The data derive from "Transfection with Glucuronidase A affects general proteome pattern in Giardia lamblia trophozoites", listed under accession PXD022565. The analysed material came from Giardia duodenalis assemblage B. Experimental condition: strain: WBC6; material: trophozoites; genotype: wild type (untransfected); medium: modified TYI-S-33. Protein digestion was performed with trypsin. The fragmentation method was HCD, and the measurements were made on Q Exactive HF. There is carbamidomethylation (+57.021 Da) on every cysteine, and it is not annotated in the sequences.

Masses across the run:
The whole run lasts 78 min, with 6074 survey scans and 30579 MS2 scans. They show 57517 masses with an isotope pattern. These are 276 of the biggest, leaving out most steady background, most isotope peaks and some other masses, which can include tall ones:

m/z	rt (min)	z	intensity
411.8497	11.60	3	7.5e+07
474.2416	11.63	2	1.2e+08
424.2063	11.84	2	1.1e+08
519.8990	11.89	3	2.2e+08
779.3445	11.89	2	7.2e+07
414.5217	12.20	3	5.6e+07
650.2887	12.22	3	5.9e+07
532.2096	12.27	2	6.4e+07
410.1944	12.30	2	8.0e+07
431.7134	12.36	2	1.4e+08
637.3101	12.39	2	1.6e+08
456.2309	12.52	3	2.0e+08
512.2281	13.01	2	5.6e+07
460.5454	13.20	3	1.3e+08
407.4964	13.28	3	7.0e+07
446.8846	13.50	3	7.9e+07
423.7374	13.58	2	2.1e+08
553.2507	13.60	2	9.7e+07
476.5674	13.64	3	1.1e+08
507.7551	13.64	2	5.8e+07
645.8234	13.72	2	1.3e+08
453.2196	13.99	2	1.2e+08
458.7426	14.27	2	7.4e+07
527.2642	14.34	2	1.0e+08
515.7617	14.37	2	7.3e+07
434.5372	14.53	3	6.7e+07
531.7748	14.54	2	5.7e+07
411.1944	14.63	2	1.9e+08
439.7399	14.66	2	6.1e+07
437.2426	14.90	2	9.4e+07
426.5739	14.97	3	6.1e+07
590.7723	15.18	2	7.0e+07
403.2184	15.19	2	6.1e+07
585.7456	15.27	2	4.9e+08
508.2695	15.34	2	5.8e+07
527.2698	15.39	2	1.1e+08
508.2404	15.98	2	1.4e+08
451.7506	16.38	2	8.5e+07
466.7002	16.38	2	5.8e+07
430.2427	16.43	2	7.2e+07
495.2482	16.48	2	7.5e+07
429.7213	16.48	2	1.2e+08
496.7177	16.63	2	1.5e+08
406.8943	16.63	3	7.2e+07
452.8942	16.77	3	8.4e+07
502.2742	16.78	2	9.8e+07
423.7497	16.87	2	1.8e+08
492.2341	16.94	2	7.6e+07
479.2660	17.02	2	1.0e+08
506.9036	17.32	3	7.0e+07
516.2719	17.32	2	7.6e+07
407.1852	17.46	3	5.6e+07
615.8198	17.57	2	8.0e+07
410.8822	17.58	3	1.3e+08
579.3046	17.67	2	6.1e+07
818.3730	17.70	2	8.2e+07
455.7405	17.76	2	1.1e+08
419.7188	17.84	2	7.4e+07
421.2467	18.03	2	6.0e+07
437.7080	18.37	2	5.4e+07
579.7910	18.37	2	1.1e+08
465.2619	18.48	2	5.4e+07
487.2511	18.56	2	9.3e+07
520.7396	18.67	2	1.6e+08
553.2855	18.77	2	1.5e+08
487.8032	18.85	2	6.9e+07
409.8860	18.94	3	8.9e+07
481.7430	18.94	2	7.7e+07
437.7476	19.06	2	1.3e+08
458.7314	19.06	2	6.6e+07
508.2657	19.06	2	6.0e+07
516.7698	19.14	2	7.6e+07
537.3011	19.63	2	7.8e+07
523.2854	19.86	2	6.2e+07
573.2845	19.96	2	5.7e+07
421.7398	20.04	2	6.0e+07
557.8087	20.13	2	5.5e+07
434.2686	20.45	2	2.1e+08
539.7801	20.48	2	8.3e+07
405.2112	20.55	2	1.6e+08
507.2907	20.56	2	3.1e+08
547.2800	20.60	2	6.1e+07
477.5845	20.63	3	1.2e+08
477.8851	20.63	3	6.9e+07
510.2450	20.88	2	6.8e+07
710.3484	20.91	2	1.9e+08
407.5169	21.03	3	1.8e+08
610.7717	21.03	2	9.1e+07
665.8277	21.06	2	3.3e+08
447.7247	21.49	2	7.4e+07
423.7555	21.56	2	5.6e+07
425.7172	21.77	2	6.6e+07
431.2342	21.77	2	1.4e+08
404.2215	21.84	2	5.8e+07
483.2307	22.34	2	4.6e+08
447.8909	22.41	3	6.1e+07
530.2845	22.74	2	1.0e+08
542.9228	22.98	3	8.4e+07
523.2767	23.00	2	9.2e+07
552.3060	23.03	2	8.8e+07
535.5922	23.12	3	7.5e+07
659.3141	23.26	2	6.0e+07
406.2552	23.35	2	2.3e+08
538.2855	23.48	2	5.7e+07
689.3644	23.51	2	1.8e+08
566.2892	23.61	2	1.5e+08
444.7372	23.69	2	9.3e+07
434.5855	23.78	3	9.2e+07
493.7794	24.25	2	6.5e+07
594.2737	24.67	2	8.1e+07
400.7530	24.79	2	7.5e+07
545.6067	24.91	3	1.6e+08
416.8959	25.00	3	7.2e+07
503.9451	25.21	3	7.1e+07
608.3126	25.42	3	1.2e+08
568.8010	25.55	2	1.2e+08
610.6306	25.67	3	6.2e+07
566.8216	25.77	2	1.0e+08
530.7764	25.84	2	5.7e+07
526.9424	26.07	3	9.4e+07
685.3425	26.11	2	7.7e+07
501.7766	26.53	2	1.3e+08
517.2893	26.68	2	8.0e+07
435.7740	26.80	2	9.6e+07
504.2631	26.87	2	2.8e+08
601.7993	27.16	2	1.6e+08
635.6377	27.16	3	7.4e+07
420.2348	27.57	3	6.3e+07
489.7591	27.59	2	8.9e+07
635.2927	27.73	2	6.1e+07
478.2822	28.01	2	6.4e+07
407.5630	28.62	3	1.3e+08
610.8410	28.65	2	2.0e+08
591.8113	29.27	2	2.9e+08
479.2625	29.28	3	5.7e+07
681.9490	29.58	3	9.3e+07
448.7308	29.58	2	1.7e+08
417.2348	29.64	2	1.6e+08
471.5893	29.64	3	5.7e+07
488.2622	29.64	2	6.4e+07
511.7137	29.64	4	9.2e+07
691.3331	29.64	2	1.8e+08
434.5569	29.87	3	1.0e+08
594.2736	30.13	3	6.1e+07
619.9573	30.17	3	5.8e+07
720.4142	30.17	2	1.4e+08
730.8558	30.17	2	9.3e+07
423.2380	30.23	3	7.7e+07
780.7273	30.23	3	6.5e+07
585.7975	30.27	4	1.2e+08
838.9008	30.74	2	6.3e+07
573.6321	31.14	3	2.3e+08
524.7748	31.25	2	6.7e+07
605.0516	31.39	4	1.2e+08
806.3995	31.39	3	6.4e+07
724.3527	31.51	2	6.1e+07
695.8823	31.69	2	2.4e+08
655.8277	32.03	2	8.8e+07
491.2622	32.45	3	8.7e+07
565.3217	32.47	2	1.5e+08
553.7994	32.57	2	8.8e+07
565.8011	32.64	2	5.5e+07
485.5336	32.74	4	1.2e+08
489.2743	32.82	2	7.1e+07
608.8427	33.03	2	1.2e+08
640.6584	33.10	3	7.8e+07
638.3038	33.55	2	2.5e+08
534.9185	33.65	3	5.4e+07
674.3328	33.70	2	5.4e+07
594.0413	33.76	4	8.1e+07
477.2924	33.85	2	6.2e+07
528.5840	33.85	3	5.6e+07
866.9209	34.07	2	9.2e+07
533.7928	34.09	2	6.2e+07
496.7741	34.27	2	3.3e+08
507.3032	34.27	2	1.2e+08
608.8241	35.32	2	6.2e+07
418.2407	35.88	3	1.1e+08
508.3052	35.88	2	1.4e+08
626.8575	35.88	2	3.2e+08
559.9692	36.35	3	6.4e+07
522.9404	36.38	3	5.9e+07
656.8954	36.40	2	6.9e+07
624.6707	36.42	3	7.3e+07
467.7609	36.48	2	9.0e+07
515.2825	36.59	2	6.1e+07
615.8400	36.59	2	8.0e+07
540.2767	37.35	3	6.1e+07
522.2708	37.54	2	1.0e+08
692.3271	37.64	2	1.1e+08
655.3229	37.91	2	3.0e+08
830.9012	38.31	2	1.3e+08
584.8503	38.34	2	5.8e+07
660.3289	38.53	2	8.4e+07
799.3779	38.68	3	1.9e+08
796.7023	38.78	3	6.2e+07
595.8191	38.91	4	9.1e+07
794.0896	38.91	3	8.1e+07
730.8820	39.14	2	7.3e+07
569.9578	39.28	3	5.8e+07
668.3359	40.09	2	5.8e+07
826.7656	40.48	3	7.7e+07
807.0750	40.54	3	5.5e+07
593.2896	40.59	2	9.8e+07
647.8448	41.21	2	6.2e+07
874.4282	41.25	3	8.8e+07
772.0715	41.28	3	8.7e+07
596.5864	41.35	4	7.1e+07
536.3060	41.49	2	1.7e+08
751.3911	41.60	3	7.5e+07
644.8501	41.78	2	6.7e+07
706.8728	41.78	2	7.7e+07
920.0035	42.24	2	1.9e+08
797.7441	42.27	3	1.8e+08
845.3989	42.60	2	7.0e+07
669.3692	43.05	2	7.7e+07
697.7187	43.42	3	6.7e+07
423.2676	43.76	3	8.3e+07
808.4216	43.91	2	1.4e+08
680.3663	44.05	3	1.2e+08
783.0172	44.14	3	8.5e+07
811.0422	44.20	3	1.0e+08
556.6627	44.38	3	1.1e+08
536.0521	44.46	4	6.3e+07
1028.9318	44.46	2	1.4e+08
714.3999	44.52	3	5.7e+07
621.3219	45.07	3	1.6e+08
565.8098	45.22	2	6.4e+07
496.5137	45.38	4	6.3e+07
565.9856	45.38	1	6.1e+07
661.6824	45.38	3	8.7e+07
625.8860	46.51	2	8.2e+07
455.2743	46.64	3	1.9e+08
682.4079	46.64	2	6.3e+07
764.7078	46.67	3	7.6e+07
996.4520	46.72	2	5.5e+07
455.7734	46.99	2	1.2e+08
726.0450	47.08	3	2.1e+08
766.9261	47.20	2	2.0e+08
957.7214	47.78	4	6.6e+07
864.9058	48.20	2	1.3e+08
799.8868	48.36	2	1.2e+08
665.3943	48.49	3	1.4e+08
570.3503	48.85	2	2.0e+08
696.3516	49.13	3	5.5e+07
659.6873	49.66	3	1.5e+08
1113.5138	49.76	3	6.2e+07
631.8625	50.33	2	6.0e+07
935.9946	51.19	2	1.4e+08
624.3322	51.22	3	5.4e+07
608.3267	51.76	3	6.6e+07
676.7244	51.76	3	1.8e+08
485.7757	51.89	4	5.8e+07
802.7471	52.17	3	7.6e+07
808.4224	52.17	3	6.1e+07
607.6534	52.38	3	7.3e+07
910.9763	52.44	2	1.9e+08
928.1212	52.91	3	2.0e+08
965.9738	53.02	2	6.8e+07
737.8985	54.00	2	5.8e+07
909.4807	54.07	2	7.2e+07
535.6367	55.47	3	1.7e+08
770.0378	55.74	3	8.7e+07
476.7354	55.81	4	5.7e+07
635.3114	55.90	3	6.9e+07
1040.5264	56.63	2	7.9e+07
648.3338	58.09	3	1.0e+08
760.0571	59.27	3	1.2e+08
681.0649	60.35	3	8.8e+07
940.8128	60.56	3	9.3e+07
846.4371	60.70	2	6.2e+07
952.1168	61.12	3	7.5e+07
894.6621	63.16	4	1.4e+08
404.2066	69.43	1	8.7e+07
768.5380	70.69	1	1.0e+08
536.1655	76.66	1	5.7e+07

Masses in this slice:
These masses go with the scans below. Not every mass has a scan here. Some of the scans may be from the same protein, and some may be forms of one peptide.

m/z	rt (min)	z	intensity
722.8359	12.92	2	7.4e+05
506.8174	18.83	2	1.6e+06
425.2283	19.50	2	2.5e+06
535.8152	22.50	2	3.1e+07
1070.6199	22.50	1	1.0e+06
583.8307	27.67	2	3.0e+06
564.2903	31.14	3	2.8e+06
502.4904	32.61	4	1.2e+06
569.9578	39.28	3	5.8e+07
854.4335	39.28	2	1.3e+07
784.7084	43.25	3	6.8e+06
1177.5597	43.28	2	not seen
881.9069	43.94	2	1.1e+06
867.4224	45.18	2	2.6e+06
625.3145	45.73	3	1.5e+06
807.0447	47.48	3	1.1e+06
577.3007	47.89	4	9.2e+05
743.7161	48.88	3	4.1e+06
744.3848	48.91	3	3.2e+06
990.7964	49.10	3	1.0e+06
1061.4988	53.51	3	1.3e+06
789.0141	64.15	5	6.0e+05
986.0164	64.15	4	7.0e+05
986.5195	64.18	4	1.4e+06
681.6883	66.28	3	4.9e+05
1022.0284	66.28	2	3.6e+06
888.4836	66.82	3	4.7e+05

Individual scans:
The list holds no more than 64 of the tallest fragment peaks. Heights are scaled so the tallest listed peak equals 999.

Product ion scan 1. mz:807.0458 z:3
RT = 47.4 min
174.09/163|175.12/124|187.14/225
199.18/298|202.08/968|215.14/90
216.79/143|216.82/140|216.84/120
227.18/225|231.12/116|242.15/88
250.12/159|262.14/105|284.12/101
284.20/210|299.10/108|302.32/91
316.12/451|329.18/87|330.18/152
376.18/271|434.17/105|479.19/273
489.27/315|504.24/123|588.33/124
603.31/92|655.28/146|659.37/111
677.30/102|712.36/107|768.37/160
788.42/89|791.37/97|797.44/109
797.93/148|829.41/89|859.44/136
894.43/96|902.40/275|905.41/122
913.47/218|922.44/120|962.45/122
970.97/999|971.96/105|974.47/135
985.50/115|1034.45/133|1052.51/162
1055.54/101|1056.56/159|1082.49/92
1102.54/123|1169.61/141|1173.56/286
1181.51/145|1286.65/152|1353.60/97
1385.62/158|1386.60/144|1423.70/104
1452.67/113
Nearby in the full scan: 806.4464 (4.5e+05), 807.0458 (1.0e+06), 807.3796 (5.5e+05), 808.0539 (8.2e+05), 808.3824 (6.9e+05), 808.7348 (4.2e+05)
Peptide call: NSNYPGEYAHLAQDAEAVLNDK
Confidence in the match: almost certain, 99%
Annotated peaks:
m/z 174.09: a2
m/z 202.08: b2
m/z 262.14: y2
m/z 284.12: internal PGE
m/z 284.20: internal AVL
m/z 299.10: b3-NH3
m/z 316.12: b3
m/z 330.18: y6^2
m/z 376.18: y3
m/z 479.19: b4
m/z 489.27: y4
m/z 588.33: y5
m/z 655.28: internal PGEYAH
m/z 659.37: y6
m/z 712.36: y13^2
m/z 788.42: y7
m/z 829.41: y15^2
m/z 859.44: y8
m/z 922.44: y17^2
m/z 962.45: y18-NH3^2
m/z 970.97: y18^2
m/z 974.47: y9
m/z 1052.51: y19^2
m/z 1102.54: y10
m/z 1173.56: y11
m/z 1286.65: y12
m/z 1423.70: y13

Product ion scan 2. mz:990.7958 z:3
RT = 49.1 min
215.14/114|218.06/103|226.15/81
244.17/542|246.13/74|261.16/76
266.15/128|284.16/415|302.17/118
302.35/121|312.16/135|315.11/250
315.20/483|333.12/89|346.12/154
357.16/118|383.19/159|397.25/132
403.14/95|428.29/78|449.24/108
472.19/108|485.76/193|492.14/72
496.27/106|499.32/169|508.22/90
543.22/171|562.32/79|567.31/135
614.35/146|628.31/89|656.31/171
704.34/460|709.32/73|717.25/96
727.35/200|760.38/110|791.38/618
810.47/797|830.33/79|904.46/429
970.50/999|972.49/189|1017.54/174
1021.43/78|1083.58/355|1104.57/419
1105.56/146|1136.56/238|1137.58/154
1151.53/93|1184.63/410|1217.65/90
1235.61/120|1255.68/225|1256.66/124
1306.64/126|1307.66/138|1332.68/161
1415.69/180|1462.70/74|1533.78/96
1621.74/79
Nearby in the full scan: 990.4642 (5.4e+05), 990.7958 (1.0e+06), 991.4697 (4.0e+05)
Peptide call: LSTLFNSDCIGCGQCATICPVDAIAPK picked at isotope +2
Confidence in the match: almost certain, 98%
Annotated peaks:
m/z 215.14: internal TL
m/z 218.06: internal GC
m/z 226.15: y2-H2O
m/z 244.17: y2
m/z 261.16: internal LF
m/z 284.16: b3-H2O
m/z 302.17: b3
m/z 312.16: internal PVD
m/z 315.11: internal CAT-H2O
m/z 315.20: y3
m/z 333.12: internal CAT
m/z 346.12: internal CGQ
m/z 357.16: internal CPV
m/z 383.19: internal PVDA
m/z 397.25: b4-H2O
m/z 403.14: internal GCGQ
m/z 428.29: y4
m/z 449.24: internal STLF
m/z 472.19: internal CPVD
m/z 485.76: y9^2
m/z 499.32: y5
m/z 562.32: b5
m/z 567.31: internal PVDAIA
m/z 614.35: y6
m/z 810.47: y8
m/z 970.50: y9
m/z 1021.43: b9-NH3
m/z 1083.58: y10
m/z 1151.53: b10
m/z 1184.63: y11
m/z 1255.68: y12
m/z 1415.69: y13

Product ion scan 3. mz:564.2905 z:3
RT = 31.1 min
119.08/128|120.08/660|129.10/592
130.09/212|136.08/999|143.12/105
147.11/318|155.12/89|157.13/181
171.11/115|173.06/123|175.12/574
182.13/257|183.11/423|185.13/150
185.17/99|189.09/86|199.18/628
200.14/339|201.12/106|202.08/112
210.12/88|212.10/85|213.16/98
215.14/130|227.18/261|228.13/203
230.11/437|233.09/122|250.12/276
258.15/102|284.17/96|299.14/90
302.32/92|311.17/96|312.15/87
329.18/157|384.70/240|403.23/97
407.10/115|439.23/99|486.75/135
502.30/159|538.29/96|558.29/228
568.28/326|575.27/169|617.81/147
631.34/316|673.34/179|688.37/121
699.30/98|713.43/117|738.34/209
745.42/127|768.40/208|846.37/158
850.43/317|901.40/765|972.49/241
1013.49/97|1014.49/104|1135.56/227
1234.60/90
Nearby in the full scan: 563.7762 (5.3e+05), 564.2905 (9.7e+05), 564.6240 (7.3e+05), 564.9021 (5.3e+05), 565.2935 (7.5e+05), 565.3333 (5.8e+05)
Peptide call: QVTQVYGFHEEVVR
Confidence in the match: almost certain, 99%
Source protein: Serine/threonine-protein phosphatase (QR46_3940, A0A132NPY0)
Annotated peaks:
m/z 120.08: immonium F
m/z 136.08: immonium Y
m/z 175.12: y1
m/z 183.11: internal VT-H2O
m/z 200.14: a2
m/z 201.12: internal VT
m/z 210.12: b2-H2O
m/z 212.10: internal TQ-H2O
m/z 228.13: b2
m/z 230.11: internal TQ
m/z 311.17: b3-H2O
m/z 312.15: b3-NH3
m/z 329.18: b3
m/z 384.70: y6^2
m/z 439.23: b4-H2O
m/z 486.75: y8^2
m/z 502.30: y4
m/z 538.29: b5-H2O
m/z 558.29: precursor-H2O^3
m/z 568.28: y9^2
m/z 617.81: y10^2
m/z 631.34: y5
m/z 673.34: y11-NH3^2
m/z 768.40: y6
m/z 972.49: y8
m/z 1135.56: y9

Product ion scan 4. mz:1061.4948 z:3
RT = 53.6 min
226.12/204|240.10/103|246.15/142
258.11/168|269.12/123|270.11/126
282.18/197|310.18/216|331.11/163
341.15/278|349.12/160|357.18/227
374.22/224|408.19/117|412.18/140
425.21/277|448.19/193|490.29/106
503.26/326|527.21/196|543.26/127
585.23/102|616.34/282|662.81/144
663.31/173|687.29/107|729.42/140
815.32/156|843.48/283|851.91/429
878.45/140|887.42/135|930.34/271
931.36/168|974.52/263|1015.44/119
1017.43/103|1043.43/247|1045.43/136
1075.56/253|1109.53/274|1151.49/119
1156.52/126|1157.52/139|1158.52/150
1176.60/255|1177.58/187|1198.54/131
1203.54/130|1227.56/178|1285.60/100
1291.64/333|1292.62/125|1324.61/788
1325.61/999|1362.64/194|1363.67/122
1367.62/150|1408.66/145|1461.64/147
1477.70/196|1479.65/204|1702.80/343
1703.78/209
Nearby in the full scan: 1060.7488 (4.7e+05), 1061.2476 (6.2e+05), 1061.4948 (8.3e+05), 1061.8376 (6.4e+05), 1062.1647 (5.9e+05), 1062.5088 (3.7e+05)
Peptide call: EASLGPTFFNESQAPQDADTTMNLLEQAR picked at isotope +1
Confidence in the match: highly likely, 90%
Next best: EASLGPTFFN(+0.98)ESQAPQDADTTMNLLEQAR [less likely, 5%]
A deamidated peptide is hard to tell from a heavier isotope of the unmodified one.
Annotated peaks (top candidate):
m/z 246.15: y2
m/z 270.11: b3-H2O
m/z 341.15: internal PQD
m/z 374.22: y3
m/z 412.18: internal APQD
m/z 425.21: internal QAPQ
m/z 448.19: internal TTMN
m/z 503.26: y4
m/z 527.21: internal PQDAD
m/z 616.34: y5
m/z 729.42: y6
m/z 843.48: y7
m/z 851.91: y15^2
m/z 887.42: y16^2
m/z 974.52: y8
m/z 1075.56: y9
m/z 1176.60: y10
m/z 1291.64: y11
m/z 1362.64: y12
m/z 1408.66: b13
m/z 1461.64: b14-H2O
m/z 1477.70: y13
m/z 1479.65: b14
m/z 1702.80: y15

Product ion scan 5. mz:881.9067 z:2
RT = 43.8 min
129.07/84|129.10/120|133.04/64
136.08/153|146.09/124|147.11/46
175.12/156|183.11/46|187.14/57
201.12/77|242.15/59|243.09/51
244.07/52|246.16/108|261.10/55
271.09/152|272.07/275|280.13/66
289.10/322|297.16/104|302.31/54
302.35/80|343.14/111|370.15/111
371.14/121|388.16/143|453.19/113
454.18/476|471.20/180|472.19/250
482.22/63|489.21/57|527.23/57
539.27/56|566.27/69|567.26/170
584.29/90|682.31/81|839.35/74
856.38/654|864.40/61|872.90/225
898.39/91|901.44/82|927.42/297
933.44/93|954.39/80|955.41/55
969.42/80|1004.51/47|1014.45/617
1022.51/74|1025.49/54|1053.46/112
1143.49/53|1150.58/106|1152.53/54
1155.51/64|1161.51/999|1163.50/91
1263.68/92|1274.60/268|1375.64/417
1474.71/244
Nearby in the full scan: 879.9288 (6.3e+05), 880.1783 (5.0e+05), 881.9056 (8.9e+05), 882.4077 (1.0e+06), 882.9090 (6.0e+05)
Peptide call: QCVTIFSAPNYCFR
Confidence in the match: almost certain, 99%
Source protein: Serine/threonine-protein phosphatase (QR46_3940, A0A132NPY0)
Annotated peaks:
m/z 133.04: immonium C(cam)
m/z 136.08: immonium Y
m/z 175.12: y1
m/z 183.11: internal VT-H2O
m/z 201.12: internal VT
m/z 261.10: a2
m/z 271.09: b2-H2O
m/z 272.07: b2-NH3
m/z 289.10: b2
m/z 370.15: b3-H2O
m/z 371.14: b3-NH3
m/z 388.16: b3
m/z 471.20: b4-H2O
m/z 472.19: b4-NH3
m/z 482.22: y3
m/z 489.21: b4
m/z 584.29: b5-H2O
m/z 839.35: y6-NH3
m/z 856.38: y6
m/z 872.90: precursor-H2O^2
m/z 927.42: y7
m/z 1014.45: y8
m/z 1161.51: y9
m/z 1274.60: y10
m/z 1375.64: y11
m/z 1474.71: y12

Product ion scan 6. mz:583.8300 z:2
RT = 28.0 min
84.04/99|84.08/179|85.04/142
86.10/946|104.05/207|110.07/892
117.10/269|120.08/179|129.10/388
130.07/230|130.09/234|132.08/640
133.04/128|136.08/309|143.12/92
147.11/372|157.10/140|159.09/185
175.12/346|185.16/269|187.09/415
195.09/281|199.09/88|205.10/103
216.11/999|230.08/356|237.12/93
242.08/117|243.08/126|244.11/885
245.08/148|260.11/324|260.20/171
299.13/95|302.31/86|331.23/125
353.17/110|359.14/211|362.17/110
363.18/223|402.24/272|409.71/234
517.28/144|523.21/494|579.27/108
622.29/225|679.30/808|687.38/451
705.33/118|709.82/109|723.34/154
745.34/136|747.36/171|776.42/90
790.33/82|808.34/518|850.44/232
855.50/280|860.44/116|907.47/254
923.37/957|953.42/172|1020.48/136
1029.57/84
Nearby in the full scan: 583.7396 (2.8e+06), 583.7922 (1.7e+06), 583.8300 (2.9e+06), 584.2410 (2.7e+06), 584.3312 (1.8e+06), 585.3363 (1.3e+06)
Peptide call: HGENAITIAIK
Confidence in the match: almost certain, 99%
Annotated peaks:
m/z 84.04: immonium E-H2O
m/z 84.08: immonium K-NH3
m/z 86.10: immonium L/I
m/z 110.07: immonium H
m/z 129.10: y1-H2O
m/z 130.09: y1-NH3
m/z 147.11: y1
m/z 195.09: b2
m/z 260.20: y2
m/z 331.23: y3
m/z 353.17: b7-H2O^2
m/z 362.17: b7^2
m/z 409.71: b8-H2O^2
m/z 622.29: b6
m/z 705.33: b7-H2O
m/z 723.34: b7
m/z 907.47: b9
Probably mixed in: GWDEGVCGMR [z=2] - y1 175.12, b2 244.11, b3 359.14, y3 363.18, y4 523.21, y6 679.30, y7 808.34, y8 923.37

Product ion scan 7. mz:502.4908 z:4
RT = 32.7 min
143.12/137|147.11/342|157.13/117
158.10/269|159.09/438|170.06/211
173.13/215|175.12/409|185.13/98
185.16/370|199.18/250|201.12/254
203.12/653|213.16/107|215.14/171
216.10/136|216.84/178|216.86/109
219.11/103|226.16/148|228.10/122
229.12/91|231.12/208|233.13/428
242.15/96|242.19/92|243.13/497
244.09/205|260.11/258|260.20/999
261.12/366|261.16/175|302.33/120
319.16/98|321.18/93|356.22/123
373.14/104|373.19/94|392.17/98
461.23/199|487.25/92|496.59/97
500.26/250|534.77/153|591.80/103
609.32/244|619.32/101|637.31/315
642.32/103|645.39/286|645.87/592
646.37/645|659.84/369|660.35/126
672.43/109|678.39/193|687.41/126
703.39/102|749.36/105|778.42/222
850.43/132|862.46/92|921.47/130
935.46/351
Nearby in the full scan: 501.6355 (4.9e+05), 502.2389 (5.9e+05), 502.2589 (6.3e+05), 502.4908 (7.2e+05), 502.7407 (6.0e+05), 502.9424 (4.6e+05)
Peptide call: MVPYMTTNFANVHSTHR picked at isotope +1
Confidence in the match: almost certain, 99%
Annotated peaks:
m/z 175.12: y1
m/z 203.12: a2
m/z 231.12: b2
m/z 319.16: y5^2
m/z 392.17: internal PYM
m/z 461.23: y8^2
m/z 500.26: y4
m/z 534.77: y9^2
m/z 591.80: y10^2
m/z 637.31: y5
m/z 642.32: y11^2
m/z 749.36: y13-H2O^2
m/z 850.43: y7
m/z 921.47: y8

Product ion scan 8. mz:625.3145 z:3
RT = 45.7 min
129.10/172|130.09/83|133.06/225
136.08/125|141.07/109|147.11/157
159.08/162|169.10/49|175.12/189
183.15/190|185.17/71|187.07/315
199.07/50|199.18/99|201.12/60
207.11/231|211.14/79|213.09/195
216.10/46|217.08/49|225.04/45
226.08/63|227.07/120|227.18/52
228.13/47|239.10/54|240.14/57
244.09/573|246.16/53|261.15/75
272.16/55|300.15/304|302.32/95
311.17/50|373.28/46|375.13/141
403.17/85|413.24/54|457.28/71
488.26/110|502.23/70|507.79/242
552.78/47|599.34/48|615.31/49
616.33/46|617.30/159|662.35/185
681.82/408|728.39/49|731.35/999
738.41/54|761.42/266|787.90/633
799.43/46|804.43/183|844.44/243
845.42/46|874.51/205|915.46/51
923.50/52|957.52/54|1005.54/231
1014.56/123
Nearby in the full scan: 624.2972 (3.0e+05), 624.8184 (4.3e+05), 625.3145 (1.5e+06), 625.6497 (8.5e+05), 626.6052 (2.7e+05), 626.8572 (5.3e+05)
Peptide call: GELLVEEEIREICER
Confidence in the match: almost certain, 99%
Source protein: Serine/threonine-protein phosphatase (QR46_3940, A0A132NPY0)
Annotated peaks:
m/z 159.08: a2
m/z 175.12: y1
m/z 187.07: b2
m/z 272.16: a3
m/z 300.15: b3
m/z 403.17: internal EIC
m/z 413.24: b4
m/z 488.26: y7^2
m/z 552.78: y8^2
m/z 617.30: y9^2
m/z 681.82: y10^2
m/z 731.35: y11^2
m/z 787.90: y12^2
m/z 844.44: y13^2

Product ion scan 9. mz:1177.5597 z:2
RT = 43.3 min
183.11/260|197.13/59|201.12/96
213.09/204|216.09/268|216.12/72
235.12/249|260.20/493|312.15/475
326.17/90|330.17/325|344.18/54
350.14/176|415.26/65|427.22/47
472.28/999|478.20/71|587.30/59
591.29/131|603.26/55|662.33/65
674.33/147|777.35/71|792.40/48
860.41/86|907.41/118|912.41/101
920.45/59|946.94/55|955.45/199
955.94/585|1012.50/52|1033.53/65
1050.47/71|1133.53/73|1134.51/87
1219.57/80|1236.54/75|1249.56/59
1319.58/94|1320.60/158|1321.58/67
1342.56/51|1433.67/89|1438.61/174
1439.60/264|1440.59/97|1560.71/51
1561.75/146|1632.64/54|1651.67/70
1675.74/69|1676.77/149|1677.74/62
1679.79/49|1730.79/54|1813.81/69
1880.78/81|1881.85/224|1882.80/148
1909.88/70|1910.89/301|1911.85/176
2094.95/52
Peptide call: VTEIPHDGAIADCLWSDPDIK picked at isotope +2
Confidence in the match: almost certain, 99%
Source protein: Serine/threonine-protein phosphatase (QR46_3940, A0A132NPY0)
Annotated peaks:
m/z 183.11: b2-H2O
m/z 201.12: b2
m/z 213.09: internal DP
m/z 235.12: internal PH
m/z 260.20: y2
m/z 312.15: b3-H2O
m/z 326.17: internal PDI
m/z 330.17: b3
m/z 344.18: internal TEI
m/z 350.14: internal PHD
m/z 472.28: y4
m/z 478.20: internal PHDGA
m/z 587.30: y5
m/z 591.29: internal PHDGAI
m/z 674.33: y6
m/z 792.40: b7
m/z 860.41: y7
m/z 920.45: b9
m/z 946.94: y17-NH3^2
m/z 955.45: y17^2
m/z 955.94: y17^2 M+1
m/z 1033.53: b10
m/z 1133.53: y9
m/z 1319.58: y11
m/z 1675.74: y15
m/z 1909.88: y17
m/z 1910.89: y17 M+1

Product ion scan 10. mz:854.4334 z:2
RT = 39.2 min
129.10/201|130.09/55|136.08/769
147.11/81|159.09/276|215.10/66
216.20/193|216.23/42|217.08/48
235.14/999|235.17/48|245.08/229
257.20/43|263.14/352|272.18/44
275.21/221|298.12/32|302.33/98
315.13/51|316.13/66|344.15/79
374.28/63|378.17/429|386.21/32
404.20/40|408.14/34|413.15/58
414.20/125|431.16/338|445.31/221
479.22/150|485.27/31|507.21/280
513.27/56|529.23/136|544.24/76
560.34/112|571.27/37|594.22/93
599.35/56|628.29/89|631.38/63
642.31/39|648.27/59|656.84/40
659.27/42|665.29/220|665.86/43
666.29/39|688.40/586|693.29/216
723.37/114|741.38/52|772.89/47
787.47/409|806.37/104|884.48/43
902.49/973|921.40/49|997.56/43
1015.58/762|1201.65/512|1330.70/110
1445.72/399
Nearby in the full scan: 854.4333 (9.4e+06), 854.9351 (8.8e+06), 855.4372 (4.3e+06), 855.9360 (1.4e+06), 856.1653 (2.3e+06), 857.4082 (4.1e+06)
Peptide call: YVDEWIDVGADAVKK
Confidence in the match: almost certain, 99%
Annotated peaks:
m/z 129.10: y1-H2O
m/z 130.09: y1-NH3
m/z 136.08: immonium Y
m/z 147.11: y1
m/z 159.09: immonium W
m/z 215.10: internal VD
m/z 217.08: internal DE-CO
m/z 235.14: a2
m/z 245.08: internal DE
m/z 257.20: y2-H2O
m/z 263.14: b2
m/z 275.21: y2
m/z 298.12: internal EW-H2O
m/z 315.13: internal GADA
m/z 316.13: internal EW
m/z 344.15: internal VDE
m/z 374.28: y3
m/z 378.17: b3
m/z 413.15: internal DEW-H2O
m/z 431.16: internal DEW
m/z 445.31: y4
m/z 479.22: a4
m/z 507.21: b4
m/z 544.24: internal DEWI
m/z 560.34: y5
m/z 631.38: y6
m/z 656.84: y12-H2O^2
m/z 665.29: a5
m/z 665.86: y12^2
m/z 688.40: y7
m/z 693.29: b5
m/z 723.37: y13^2
m/z 772.89: y14^2
m/z 787.47: y8
m/z 806.37: b6
m/z 884.48: y9-H2O
m/z 902.49: y9
m/z 921.40: b7
m/z 1015.58: y10
m/z 1201.65: y11
m/z 1330.70: y12
m/z 1445.72: y13

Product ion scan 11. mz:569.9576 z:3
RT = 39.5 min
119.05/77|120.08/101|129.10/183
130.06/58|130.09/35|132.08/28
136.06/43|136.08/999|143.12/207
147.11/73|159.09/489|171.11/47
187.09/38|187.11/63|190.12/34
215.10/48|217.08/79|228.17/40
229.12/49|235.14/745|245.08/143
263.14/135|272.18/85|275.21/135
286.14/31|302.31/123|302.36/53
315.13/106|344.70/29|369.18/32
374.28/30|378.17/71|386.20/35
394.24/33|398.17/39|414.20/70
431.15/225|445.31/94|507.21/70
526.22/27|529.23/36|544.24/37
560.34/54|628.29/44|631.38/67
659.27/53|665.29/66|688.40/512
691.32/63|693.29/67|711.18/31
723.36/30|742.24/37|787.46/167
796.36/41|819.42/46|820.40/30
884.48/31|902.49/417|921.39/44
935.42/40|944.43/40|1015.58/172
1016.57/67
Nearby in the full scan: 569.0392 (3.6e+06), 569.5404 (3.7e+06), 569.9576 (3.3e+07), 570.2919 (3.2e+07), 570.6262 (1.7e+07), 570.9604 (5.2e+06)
The same neutral mass as scan 10, in a different charge state and at about the same time. The peaks in common include scan 10's y4, y5, y6, y7, y8, y9, y10 and y13^2.
Peptide call: YVDEWIDVGADAVKK
Confidence in the match: almost certain, 99%
Annotated peaks:
m/z 129.10: y1-H2O
m/z 130.09: y1-NH3
m/z 136.08: immonium Y
m/z 143.12: internal AV-CO
m/z 147.11: y1
m/z 159.09: immonium W
m/z 171.11: internal AV
m/z 187.11: internal VD-CO
m/z 215.10: internal VD
m/z 217.08: internal DE-CO
m/z 228.17: internal VK
m/z 229.12: internal ID
m/z 235.14: a2
m/z 245.08: internal DE
m/z 263.14: b2
m/z 275.21: y2
m/z 315.13: internal GADA
m/z 344.70: y7^2
m/z 374.28: y3
m/z 378.17: b3
m/z 394.24: y8^2
m/z 431.15: internal DEW
m/z 445.31: y4
m/z 507.21: b4
m/z 544.24: internal DEWI
m/z 560.34: y5
m/z 631.38: y6
m/z 665.29: a5
m/z 688.40: y7
m/z 693.29: b5
m/z 723.36: y13^2
m/z 787.46: y8
m/z 884.48: y9-H2O
m/z 902.49: y9
m/z 921.39: b7
m/z 1015.58: y10

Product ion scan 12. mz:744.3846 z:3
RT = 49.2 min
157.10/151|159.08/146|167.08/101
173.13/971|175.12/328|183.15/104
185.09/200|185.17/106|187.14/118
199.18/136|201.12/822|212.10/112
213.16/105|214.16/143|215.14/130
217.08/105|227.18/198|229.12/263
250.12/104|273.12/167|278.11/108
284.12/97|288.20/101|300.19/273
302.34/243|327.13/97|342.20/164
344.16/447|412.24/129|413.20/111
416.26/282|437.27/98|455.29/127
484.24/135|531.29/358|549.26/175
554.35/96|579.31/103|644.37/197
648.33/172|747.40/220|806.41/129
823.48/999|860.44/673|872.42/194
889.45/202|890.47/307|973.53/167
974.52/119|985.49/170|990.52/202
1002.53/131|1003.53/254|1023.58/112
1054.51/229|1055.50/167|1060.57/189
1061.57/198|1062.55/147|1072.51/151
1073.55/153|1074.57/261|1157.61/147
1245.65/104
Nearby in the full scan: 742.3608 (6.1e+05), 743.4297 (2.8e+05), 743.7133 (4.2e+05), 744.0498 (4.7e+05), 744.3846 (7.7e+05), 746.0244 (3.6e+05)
Peptide call: SIFCIHGGLSPSIDTLDQIR picked at isotope +2
Confidence in the match: almost certain, 99%
Source protein: Serine/threonine-protein phosphatase (QR46_3940, A0A132NPY0)
Annotated peaks:
m/z 173.13: a2
m/z 175.12: y1
m/z 201.12: b2
m/z 288.20: y2
m/z 413.20: internal PSID
m/z 416.26: y3
m/z 531.29: y4
m/z 579.31: y10^2
m/z 644.37: y5
m/z 860.44: y7
m/z 973.53: y8
m/z 985.49: b9
m/z 1054.51: b10-H2O
m/z 1060.57: y9
m/z 1061.57: y9 M+1
m/z 1062.55: y19-H2O^2
m/z 1157.61: y10

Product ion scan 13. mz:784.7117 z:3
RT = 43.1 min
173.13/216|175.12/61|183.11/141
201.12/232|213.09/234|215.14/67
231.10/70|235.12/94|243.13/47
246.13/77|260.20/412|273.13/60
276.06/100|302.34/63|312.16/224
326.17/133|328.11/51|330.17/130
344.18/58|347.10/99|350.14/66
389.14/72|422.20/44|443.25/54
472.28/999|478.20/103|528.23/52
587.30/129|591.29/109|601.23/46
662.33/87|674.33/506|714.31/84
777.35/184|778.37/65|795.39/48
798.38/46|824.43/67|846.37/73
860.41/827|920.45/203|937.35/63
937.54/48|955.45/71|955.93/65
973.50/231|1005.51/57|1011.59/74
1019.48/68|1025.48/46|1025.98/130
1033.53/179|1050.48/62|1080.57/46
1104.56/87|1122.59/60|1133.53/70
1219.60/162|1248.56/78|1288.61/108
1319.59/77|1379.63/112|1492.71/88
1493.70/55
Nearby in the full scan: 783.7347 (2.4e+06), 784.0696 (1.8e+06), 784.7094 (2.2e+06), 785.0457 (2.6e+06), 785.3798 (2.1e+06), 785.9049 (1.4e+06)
Peptide call: VTEIPHDGAIADCLWSDPDIK
Confidence in the match: almost certain, 99%
Source protein: Serine/threonine-protein phosphatase (QR46_3940, A0A132NPY0)
Annotated peaks:
m/z 173.13: a2
m/z 183.11: b2-H2O
m/z 201.12: b2
m/z 213.09: internal DP
m/z 215.14: internal EI-CO
m/z 231.10: internal TE
m/z 235.12: internal PH
m/z 243.13: internal EI
m/z 260.20: y2
m/z 276.06: internal DC
m/z 312.16: b3-H2O
m/z 326.17: internal PDI
m/z 328.11: internal DPD
m/z 330.17: b3
m/z 344.18: internal TEI
m/z 347.10: internal ADC
m/z 350.14: internal PHD
m/z 389.14: internal WSD
m/z 422.20: y7-NH3^2
m/z 443.25: b4
m/z 472.28: y4
m/z 478.20: internal PHDGA
m/z 587.30: y5
m/z 591.29: internal PHDGAI
m/z 674.33: y6
m/z 860.41: y7
m/z 920.45: b9
m/z 955.45: y17^2
m/z 973.50: y8
m/z 1033.53: b10
m/z 1104.56: b11
m/z 1133.53: y9
m/z 1219.60: b12
m/z 1248.56: y10
m/z 1319.59: y11
m/z 1379.63: b13
m/z 1492.71: b14

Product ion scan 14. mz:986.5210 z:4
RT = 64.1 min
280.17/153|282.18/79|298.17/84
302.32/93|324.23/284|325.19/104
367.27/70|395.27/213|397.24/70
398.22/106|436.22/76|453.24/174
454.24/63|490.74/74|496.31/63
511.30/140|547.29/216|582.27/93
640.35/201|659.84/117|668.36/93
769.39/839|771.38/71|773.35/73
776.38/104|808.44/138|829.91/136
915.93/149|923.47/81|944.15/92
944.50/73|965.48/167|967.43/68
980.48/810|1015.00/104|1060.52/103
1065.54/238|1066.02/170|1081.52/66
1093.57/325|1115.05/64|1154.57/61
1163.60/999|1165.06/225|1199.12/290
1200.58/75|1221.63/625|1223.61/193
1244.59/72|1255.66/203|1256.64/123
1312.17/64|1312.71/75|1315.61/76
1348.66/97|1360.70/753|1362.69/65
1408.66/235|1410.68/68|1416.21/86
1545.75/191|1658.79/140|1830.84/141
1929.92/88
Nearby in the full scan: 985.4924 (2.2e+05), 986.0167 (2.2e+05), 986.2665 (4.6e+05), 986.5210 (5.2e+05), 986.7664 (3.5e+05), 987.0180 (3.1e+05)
Peptide call: HIFIEEPNIQPILAPVTVVGDIHGQYHDLIEMFR picked at isotope +2
Confidence in the match: almost certain, 99%
Source protein: Serine/threonine-protein phosphatase (QR46_3940, A0A132NPY0)
Annotated peaks:
m/z 280.17: internal PVT-H2O
m/z 282.18: internal LAP
m/z 298.17: internal PVT
m/z 324.23: internal PIL
m/z 325.19: internal PNI
m/z 395.27: internal PILA
m/z 397.24: internal PVTV
m/z 398.22: b3
m/z 453.24: internal PNIQ
m/z 490.74: b8^2
m/z 496.31: internal PVTVV
m/z 511.30: b4
m/z 547.29: b9^2
m/z 582.27: y4
m/z 640.35: b5
m/z 659.84: b11^2
m/z 769.39: b6
m/z 773.35: y12^2
m/z 808.44: y6
m/z 829.91: y13^2
m/z 915.93: y15^2
m/z 923.47: y7
m/z 965.48: y16^2
m/z 980.48: b8
m/z 1015.00: y17^2
m/z 1060.52: y8
m/z 1065.54: y18^2
m/z 1093.57: b9
m/z 1115.05: y19^2
m/z 1154.57: y20-H2O^2
m/z 1163.60: y20^2
m/z 1199.12: y21^2
m/z 1221.63: b10
m/z 1255.66: y22^2
m/z 1312.17: y23^2
m/z 1360.70: y24^2
m/z 1408.66: y11
m/z 1416.21: y25-NH3^2
m/z 1545.75: y12
m/z 1658.79: y13
m/z 1830.84: y15
m/z 1929.92: y16

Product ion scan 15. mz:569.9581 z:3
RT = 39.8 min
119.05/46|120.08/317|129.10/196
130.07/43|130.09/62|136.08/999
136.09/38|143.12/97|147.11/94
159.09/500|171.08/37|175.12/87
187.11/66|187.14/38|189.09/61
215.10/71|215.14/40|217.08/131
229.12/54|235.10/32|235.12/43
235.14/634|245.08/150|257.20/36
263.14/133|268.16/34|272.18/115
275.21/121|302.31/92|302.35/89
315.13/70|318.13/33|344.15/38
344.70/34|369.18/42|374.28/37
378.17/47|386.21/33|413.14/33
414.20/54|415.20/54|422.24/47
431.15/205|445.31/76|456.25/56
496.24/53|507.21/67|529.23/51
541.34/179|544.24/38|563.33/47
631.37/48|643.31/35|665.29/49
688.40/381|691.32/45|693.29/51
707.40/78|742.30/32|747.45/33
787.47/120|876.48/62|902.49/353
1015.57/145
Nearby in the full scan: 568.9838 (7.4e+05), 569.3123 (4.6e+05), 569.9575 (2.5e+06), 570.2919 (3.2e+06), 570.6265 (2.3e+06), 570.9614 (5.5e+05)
Same neutral mass as scan 10, in a different charge state. Recurring here: scan 10's y2, y3, y4, y6, y7, y8, y9 and y10.
Peptide call: YVDEWIDVGADAVKK
Confidence in the match: almost certain, 99%
Annotated peaks:
m/z 129.10: y1-H2O
m/z 130.09: y1-NH3
m/z 136.08: immonium Y
m/z 147.11: y1
m/z 159.09: immonium W
m/z 187.11: internal VD-CO
m/z 215.10: internal VD
m/z 217.08: internal DE-CO
m/z 229.12: internal ID
m/z 235.14: a2
m/z 245.08: internal DE
m/z 257.20: y2-H2O
m/z 263.14: b2
m/z 275.21: y2
m/z 315.13: internal GADA
m/z 344.15: internal VDE
m/z 344.70: y7^2
m/z 374.28: y3
m/z 378.17: b3
m/z 413.14: internal DEW-H2O
m/z 415.20: internal WID
m/z 431.15: internal DEW
m/z 445.31: y4
m/z 507.21: b4
m/z 544.24: internal DEWI
m/z 631.37: y6
m/z 665.29: a5
m/z 688.40: y7
m/z 693.29: b5
m/z 787.47: y8
m/z 902.49: y9
m/z 1015.57: y10

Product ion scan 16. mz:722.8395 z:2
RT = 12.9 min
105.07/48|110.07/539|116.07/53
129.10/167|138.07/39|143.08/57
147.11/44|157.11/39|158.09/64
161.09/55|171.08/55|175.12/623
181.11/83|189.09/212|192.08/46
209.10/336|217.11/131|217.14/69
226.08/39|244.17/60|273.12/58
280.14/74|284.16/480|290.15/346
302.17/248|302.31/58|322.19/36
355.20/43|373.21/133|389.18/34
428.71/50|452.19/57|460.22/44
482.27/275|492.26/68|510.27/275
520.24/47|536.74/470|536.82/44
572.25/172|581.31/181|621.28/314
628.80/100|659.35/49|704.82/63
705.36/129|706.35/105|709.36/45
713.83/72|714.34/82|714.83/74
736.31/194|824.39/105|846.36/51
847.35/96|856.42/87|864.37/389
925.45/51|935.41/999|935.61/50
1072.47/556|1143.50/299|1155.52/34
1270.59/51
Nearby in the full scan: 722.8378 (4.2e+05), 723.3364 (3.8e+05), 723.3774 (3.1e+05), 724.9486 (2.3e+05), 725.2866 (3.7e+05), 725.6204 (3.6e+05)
Peptide call: STIAHAQDTTEDR
Confidence in the match: almost certain, 99%
Annotated peaks:
m/z 110.07: immonium H
m/z 157.11: y1-H2O
m/z 158.09: y1-NH3
m/z 161.09: a2
m/z 171.08: b2-H2O
m/z 175.12: y1
m/z 181.11: internal AH-CO
m/z 189.09: b2
m/z 209.10: internal AH
m/z 273.12: y2-NH3
m/z 280.14: internal AHA
m/z 284.16: b3-H2O
m/z 290.15: y2
m/z 302.17: b3
m/z 322.19: internal IAH
m/z 373.21: b4
m/z 452.19: internal HAQD
m/z 482.27: a5
m/z 492.26: b5-H2O
m/z 510.27: b5
m/z 520.24: y4
m/z 536.74: y9^2
m/z 572.25: y10^2
m/z 581.31: b6
m/z 621.28: y5
m/z 628.80: y11^2
m/z 709.36: b7
m/z 713.83: precursor-H2O^2
m/z 714.34: precursor-H2O^2 M+1
m/z 736.31: y6
m/z 824.39: b8
m/z 846.36: y7-H2O
m/z 864.37: y7
m/z 935.41: y8
m/z 1072.47: y9
m/z 1143.50: y10

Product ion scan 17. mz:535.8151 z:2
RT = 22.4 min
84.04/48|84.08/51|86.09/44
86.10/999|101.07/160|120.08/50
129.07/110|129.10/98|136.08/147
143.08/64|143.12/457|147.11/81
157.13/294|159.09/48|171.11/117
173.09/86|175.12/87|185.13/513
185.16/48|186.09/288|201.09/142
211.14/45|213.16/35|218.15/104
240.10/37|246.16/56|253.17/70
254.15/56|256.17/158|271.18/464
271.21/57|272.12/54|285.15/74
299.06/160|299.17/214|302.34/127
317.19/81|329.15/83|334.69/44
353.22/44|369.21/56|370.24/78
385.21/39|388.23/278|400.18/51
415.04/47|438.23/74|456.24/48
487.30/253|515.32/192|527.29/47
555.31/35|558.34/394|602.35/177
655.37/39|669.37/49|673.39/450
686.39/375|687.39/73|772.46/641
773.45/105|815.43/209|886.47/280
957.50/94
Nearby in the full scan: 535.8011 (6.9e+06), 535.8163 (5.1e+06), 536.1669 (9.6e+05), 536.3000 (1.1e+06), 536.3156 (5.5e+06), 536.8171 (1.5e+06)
Peptide call: GAGIVASPTVAK
Confidence in the match: almost certain, 99%
Annotated peaks:
m/z 84.08: immonium K-NH3
m/z 86.10: immonium L/I
m/z 101.07: a2
m/z 129.07: b2
m/z 129.10: y1-H2O
m/z 147.11: y1
m/z 186.09: b3
m/z 218.15: y2
m/z 271.18: a4
m/z 299.17: b4
m/z 369.21: internal PTVA
m/z 515.32: y5
m/z 602.35: y6
m/z 673.39: y7
m/z 772.46: y8
Probably mixed in: LAAEQAVAAAR [z=2] - y1 175.12, b2 185.13, y2 246.16, b3 256.17, y3 317.19, y4 388.23, y5 487.30, y6 558.34, y7 686.39, y8 815.43, y9 886.47

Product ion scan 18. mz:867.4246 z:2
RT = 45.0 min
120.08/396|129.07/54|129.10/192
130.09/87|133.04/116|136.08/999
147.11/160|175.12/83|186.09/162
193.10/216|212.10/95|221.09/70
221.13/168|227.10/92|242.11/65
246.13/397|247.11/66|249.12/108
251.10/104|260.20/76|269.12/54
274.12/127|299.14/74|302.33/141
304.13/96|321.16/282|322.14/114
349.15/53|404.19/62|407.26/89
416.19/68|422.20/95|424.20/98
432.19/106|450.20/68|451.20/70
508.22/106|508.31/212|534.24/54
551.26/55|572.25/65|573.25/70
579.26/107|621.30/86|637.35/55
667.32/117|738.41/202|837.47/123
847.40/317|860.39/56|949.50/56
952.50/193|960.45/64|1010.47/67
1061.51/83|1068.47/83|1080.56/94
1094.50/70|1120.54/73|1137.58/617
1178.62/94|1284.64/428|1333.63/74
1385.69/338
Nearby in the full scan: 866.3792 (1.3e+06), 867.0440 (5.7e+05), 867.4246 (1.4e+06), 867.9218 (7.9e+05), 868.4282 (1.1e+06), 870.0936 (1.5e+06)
Peptide call: GAGYTFGQDVTETFIK
Confidence in the match: almost certain, 99%
Source protein: Serine/threonine-protein phosphatase (QR46_3940, A0A132NPY0)
Annotated peaks:
m/z 120.08: immonium F
m/z 129.07: b2
m/z 129.10: y1-H2O
m/z 130.09: y1-NH3
m/z 136.08: immonium Y
m/z 147.11: y1
m/z 186.09: b3
m/z 193.10: internal GY-CO
m/z 221.09: internal GY
m/z 221.13: internal TF-CO
m/z 249.12: internal TF
m/z 260.20: y2
m/z 304.13: internal GYT-H2O
m/z 321.16: a4
m/z 322.14: internal GYT
m/z 349.15: b4
m/z 407.26: y3
m/z 422.20: a5
m/z 432.19: b5-H2O
m/z 450.20: b5
m/z 508.31: y4
m/z 579.26: b6-H2O
m/z 637.35: y5
m/z 738.41: y6
m/z 837.47: y7
m/z 952.50: y8
m/z 1080.56: y9
m/z 1120.54: y10-NH3
m/z 1137.58: y10
m/z 1284.64: y11
m/z 1385.69: y12

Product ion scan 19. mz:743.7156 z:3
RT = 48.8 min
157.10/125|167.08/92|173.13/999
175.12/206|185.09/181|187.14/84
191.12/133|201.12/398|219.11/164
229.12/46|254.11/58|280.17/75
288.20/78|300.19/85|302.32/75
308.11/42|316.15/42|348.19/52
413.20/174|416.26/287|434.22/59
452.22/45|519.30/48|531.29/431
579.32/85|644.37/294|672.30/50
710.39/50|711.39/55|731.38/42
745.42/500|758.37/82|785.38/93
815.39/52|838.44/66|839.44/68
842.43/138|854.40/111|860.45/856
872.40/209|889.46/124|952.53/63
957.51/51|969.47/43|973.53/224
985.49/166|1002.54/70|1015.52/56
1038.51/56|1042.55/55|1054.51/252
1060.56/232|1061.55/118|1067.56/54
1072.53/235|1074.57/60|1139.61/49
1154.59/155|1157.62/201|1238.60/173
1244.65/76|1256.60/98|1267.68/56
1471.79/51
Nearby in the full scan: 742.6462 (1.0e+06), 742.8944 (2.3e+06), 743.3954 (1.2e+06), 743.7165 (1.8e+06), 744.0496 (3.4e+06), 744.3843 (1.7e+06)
Peptide call: SIFCIHGGLSPSIDTLDQIR
Confidence in the match: almost certain, 99%
Source protein: Serine/threonine-protein phosphatase (QR46_3940, A0A132NPY0)
Annotated peaks:
m/z 157.10: internal SP-CO
m/z 167.08: internal SP-H2O
m/z 173.13: a2
m/z 175.12: y1
m/z 185.09: internal SP
m/z 201.12: b2
m/z 229.12: internal ID
m/z 288.20: y2
m/z 308.11: internal FC
m/z 316.15: internal SID
m/z 348.19: b3
m/z 413.20: internal PSID
m/z 416.26: y3
m/z 531.29: y4
m/z 579.32: y10^2
m/z 644.37: y5
m/z 745.42: y6
m/z 758.37: b6
m/z 815.39: b7
m/z 854.40: b8-H2O
m/z 860.45: y7
m/z 872.40: b8
m/z 973.53: y8
m/z 985.49: b9
m/z 1042.55: y9-H2O
m/z 1054.51: b10-H2O
m/z 1060.56: y9
m/z 1072.53: b10
m/z 1139.61: y10-H2O
m/z 1157.62: y10
m/z 1238.60: b12-H2O
m/z 1244.65: y11
m/z 1256.60: b12
m/z 1471.79: y14

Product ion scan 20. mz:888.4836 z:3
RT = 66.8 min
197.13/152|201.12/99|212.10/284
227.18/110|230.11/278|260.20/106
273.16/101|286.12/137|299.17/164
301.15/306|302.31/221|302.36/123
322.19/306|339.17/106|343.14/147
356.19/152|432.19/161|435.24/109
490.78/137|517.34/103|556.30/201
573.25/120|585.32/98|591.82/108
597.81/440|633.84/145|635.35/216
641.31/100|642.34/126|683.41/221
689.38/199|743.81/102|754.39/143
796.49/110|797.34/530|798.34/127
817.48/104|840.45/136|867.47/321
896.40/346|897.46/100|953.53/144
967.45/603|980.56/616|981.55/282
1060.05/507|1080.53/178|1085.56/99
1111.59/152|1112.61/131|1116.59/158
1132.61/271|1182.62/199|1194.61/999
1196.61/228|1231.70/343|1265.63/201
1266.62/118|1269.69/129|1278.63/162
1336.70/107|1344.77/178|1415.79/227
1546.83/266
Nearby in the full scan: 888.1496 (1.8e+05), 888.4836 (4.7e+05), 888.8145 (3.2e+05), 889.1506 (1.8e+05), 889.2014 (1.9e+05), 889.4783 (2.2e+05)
Peptide call: NFEHLLLLMATALPAEYVSICKK picked at isotope +2
Confidence in the match: highly likely, 90%
Annotated peaks:
m/z 435.24: y3
m/z 490.78: b8^2
m/z 556.30: b9^2
m/z 591.82: b10^2
m/z 597.81: y10^2
m/z 635.35: y5
m/z 641.31: b5
m/z 642.34: b11^2
m/z 754.39: b6
m/z 867.47: b7
m/z 980.56: b8
m/z 1080.53: y9-NH3
m/z 1111.59: b9
m/z 1182.62: b10
m/z 1194.61: y10
m/z 1336.70: b12-H2O
m/z 1546.83: b14-H2O

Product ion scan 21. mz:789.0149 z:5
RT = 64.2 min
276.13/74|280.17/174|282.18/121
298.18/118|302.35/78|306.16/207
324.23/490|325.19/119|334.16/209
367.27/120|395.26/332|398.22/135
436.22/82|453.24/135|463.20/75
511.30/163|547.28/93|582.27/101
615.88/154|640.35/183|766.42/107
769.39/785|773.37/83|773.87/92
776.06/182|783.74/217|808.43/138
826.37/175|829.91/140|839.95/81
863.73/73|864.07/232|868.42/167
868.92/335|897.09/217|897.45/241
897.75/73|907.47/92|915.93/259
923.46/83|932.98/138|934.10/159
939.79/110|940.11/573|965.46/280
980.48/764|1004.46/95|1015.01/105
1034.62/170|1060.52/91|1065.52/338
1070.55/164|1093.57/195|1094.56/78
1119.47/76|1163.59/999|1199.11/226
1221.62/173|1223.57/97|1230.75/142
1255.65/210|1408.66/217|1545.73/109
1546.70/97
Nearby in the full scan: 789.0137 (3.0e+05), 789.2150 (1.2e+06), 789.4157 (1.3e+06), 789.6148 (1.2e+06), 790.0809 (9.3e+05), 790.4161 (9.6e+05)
Peptide call: HIFIEEPNIQPILAPVTVVGDIHGQYHDLIEMFR
Confidence in the match: almost certain, 99%
Source protein: Serine/threonine-protein phosphatase (QR46_3940, A0A132NPY0)
Annotated peaks:
m/z 280.17: internal PVT-H2O
m/z 282.18: internal LAP
m/z 298.18: internal PVT
m/z 324.23: internal PIL
m/z 325.19: internal PNI
m/z 395.26: internal PILA
m/z 398.22: b3
m/z 453.24: y3
m/z 511.30: b4
m/z 547.28: b9^2
m/z 582.27: y4
m/z 640.35: b5
m/z 769.39: b6
m/z 773.37: y12^2
m/z 773.87: y12^2 M+1
m/z 776.06: y20^3
m/z 808.43: y6
m/z 829.91: y13^2
m/z 907.47: y24^3
m/z 915.93: y15^2
m/z 923.46: y7
m/z 965.46: y16^2
m/z 980.48: b8
m/z 1015.01: y17^2
m/z 1060.52: y8
m/z 1065.52: y18^2
m/z 1093.57: b9
m/z 1163.59: y20^2
m/z 1199.11: y21^2
m/z 1221.62: b10
m/z 1223.57: y9
m/z 1255.65: y22^2
m/z 1408.66: y11
m/z 1545.73: y12

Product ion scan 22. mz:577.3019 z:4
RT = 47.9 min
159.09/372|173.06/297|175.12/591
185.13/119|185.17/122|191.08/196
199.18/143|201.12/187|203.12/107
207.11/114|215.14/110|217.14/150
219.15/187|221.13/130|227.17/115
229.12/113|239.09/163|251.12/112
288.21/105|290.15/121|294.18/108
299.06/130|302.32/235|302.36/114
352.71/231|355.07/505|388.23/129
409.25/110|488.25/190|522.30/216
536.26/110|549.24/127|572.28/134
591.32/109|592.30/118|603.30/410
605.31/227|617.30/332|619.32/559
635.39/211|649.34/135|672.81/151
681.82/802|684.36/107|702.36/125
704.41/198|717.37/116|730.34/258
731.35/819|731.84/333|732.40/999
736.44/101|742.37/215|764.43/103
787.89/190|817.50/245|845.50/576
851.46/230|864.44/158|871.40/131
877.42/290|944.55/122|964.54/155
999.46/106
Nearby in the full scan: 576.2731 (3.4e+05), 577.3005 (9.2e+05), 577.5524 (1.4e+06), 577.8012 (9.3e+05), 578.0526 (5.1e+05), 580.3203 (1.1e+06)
Against scan 8, this peptide measures about 432.26 Da heavier. The peaks in common include scan 8's y1, y7^2, y9^2, y10^2, y11^2 and y12^2. Moved by the same mass: scan 8's b2 to 619.32 (b5 here), b3 to 732.40 (b6 here).
Peptide call: LYRGELLVEEEIREICER
Confidence in the match: highly likely, 90%
Source protein: Serine/threonine-protein phosphatase (QR46_3940, A0A132NPY0)
Annotated peaks:
m/z 175.12: y1
m/z 488.25: y7^2
m/z 591.32: a5
m/z 617.30: y9^2
m/z 619.32: b5
m/z 672.81: y10-H2O^2
m/z 681.82: y10^2
m/z 704.41: a6
m/z 731.35: y11^2
m/z 732.40: b6
m/z 787.89: y12^2
m/z 944.55: b8

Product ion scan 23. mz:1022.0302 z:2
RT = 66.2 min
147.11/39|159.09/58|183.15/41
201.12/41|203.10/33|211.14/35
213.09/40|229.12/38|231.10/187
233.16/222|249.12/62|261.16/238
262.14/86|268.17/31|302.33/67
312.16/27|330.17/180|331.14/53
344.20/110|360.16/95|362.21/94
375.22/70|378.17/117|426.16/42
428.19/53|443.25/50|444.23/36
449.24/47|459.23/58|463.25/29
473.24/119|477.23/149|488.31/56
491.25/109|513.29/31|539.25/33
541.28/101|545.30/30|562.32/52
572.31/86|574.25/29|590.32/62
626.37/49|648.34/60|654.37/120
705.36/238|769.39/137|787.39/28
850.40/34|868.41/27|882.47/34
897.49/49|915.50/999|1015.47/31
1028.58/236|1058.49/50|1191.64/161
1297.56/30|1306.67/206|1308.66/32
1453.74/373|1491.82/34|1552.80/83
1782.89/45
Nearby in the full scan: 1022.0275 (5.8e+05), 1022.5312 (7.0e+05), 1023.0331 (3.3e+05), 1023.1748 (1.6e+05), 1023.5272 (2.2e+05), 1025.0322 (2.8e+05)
Peptide call: IFTEVFDYLPIGCLIDK
Confidence in the match: almost certain, 99%
Source protein: Serine/threonine-protein phosphatase (QR46_3940, A0A132NPY0)
Annotated peaks:
m/z 147.11: y1
m/z 183.15: internal LP-CO
m/z 201.12: internal EV-CO
m/z 203.10: internal TE-CO
m/z 211.14: internal LP
m/z 213.09: internal TE-H2O
m/z 229.12: internal EV
m/z 231.10: internal TE
m/z 233.16: a2
m/z 249.12: internal FT
m/z 261.16: b2
m/z 262.14: y2
m/z 268.17: internal PIG
m/z 312.16: internal TEV-H2O
m/z 330.17: internal TEV
m/z 344.20: b3-H2O
m/z 360.16: internal FTE-H2O
m/z 362.21: b3
m/z 375.22: y3
m/z 378.17: internal FTE
m/z 426.16: internal FDY
m/z 428.19: internal PIGC
m/z 444.23: internal IGCL
m/z 449.24: y8-H2O^2
m/z 463.25: a4
m/z 473.24: b4-H2O
m/z 477.23: internal FTEV
m/z 488.31: y4
m/z 491.25: b4
m/z 539.25: internal FDYL
m/z 541.28: internal PIGCL
m/z 562.32: a5
m/z 572.31: b5-H2O
m/z 590.32: b5
m/z 648.34: y5
m/z 654.37: internal PIGCLI
m/z 705.36: y6
m/z 897.49: y8-H2O
m/z 915.50: y8
m/z 1015.47: b8
m/z 1028.58: y9
m/z 1191.64: y10
m/z 1306.67: y11
m/z 1453.74: y12
m/z 1552.80: y13
m/z 1782.89: y15

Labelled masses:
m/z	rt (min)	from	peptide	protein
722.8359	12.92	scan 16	STIAHAQDTTEDR	-
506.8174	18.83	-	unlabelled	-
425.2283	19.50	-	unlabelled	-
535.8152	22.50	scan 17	GAGIVASPTVAK	-
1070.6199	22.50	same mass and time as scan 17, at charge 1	GAGIVASPTVAK	-
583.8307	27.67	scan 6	HGENAITIAIK	-
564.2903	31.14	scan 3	QVTQVYGFHEEVVR	Serine/threonine-protein phosphatase (A0A132NPY0)
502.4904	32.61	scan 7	MVPYMTTNFANVHSTHR picked at isotope +1	-
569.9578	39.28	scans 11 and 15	YVDEWIDVGADAVKK	-
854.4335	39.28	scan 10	YVDEWIDVGADAVKK	-
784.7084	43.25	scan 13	VTEIPHDGAIADCLWSDPDIK	Serine/threonine-protein phosphatase (A0A132NPY0)
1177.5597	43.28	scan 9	VTEIPHDGAIADCLWSDPDIK picked at isotope +2	Serine/threonine-protein phosphatase (A0A132NPY0)
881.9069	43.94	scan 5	QCVTIFSAPNYCFR	Serine/threonine-protein phosphatase (A0A132NPY0)
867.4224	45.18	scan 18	GAGYTFGQDVTETFIK	Serine/threonine-protein phosphatase (A0A132NPY0)
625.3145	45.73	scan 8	GELLVEEEIREICER	Serine/threonine-protein phosphatase (A0A132NPY0)
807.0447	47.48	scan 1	NSNYPGEYAHLAQDAEAVLNDK	-
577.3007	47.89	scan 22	LYRGELLVEEEIREICER	Serine/threonine-protein phosphatase (A0A132NPY0)
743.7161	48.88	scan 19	SIFCIHGGLSPSIDTLDQIR	Serine/threonine-protein phosphatase (A0A132NPY0)
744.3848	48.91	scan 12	SIFCIHGGLSPSIDTLDQIR picked at isotope +2	Serine/threonine-protein phosphatase (A0A132NPY0)
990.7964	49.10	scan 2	LSTLFNSDCIGCGQCATICPVDAIAPK picked at isotope +2	-
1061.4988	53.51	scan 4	EASLGPTFFNESQAPQDADTTMNLLEQAR picked at isotope +1	-
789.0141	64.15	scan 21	HIFIEEPNIQPILAPVTVVGDIHGQYHDLIEMFR	Serine/threonine-protein phosphatase (A0A132NPY0)
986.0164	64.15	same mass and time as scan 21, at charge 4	HIFIEEPNIQPILAPVTVVGDIHGQYHDLIEMFR	Serine/threonine-protein phosphatase (A0A132NPY0)
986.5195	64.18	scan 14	HIFIEEPNIQPILAPVTVVGDIHGQYHDLIEMFR picked at isotope +2	Serine/threonine-protein phosphatase (A0A132NPY0)
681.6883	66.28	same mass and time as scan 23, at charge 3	IFTEVFDYLPIGCLIDK	Serine/threonine-protein phosphatase (A0A132NPY0)
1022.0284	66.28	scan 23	IFTEVFDYLPIGCLIDK	Serine/threonine-protein phosphatase (A0A132NPY0)
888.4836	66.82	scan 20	NFEHLLLLMATALPAEYVSICKK picked at isotope +2	-

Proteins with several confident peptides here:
- Scans 3, 5, 8, 9, 12, 13, 14, 18, 19, 21, 22 and 23: 9 peptides of Serine/threonine-protein phosphatase (QR46_3940, A0A132NPY0). These scans cover residues 4-21, 24-57, 109-122, 132-168, 173-193, 202-217 and 242-255 of its 296 residues.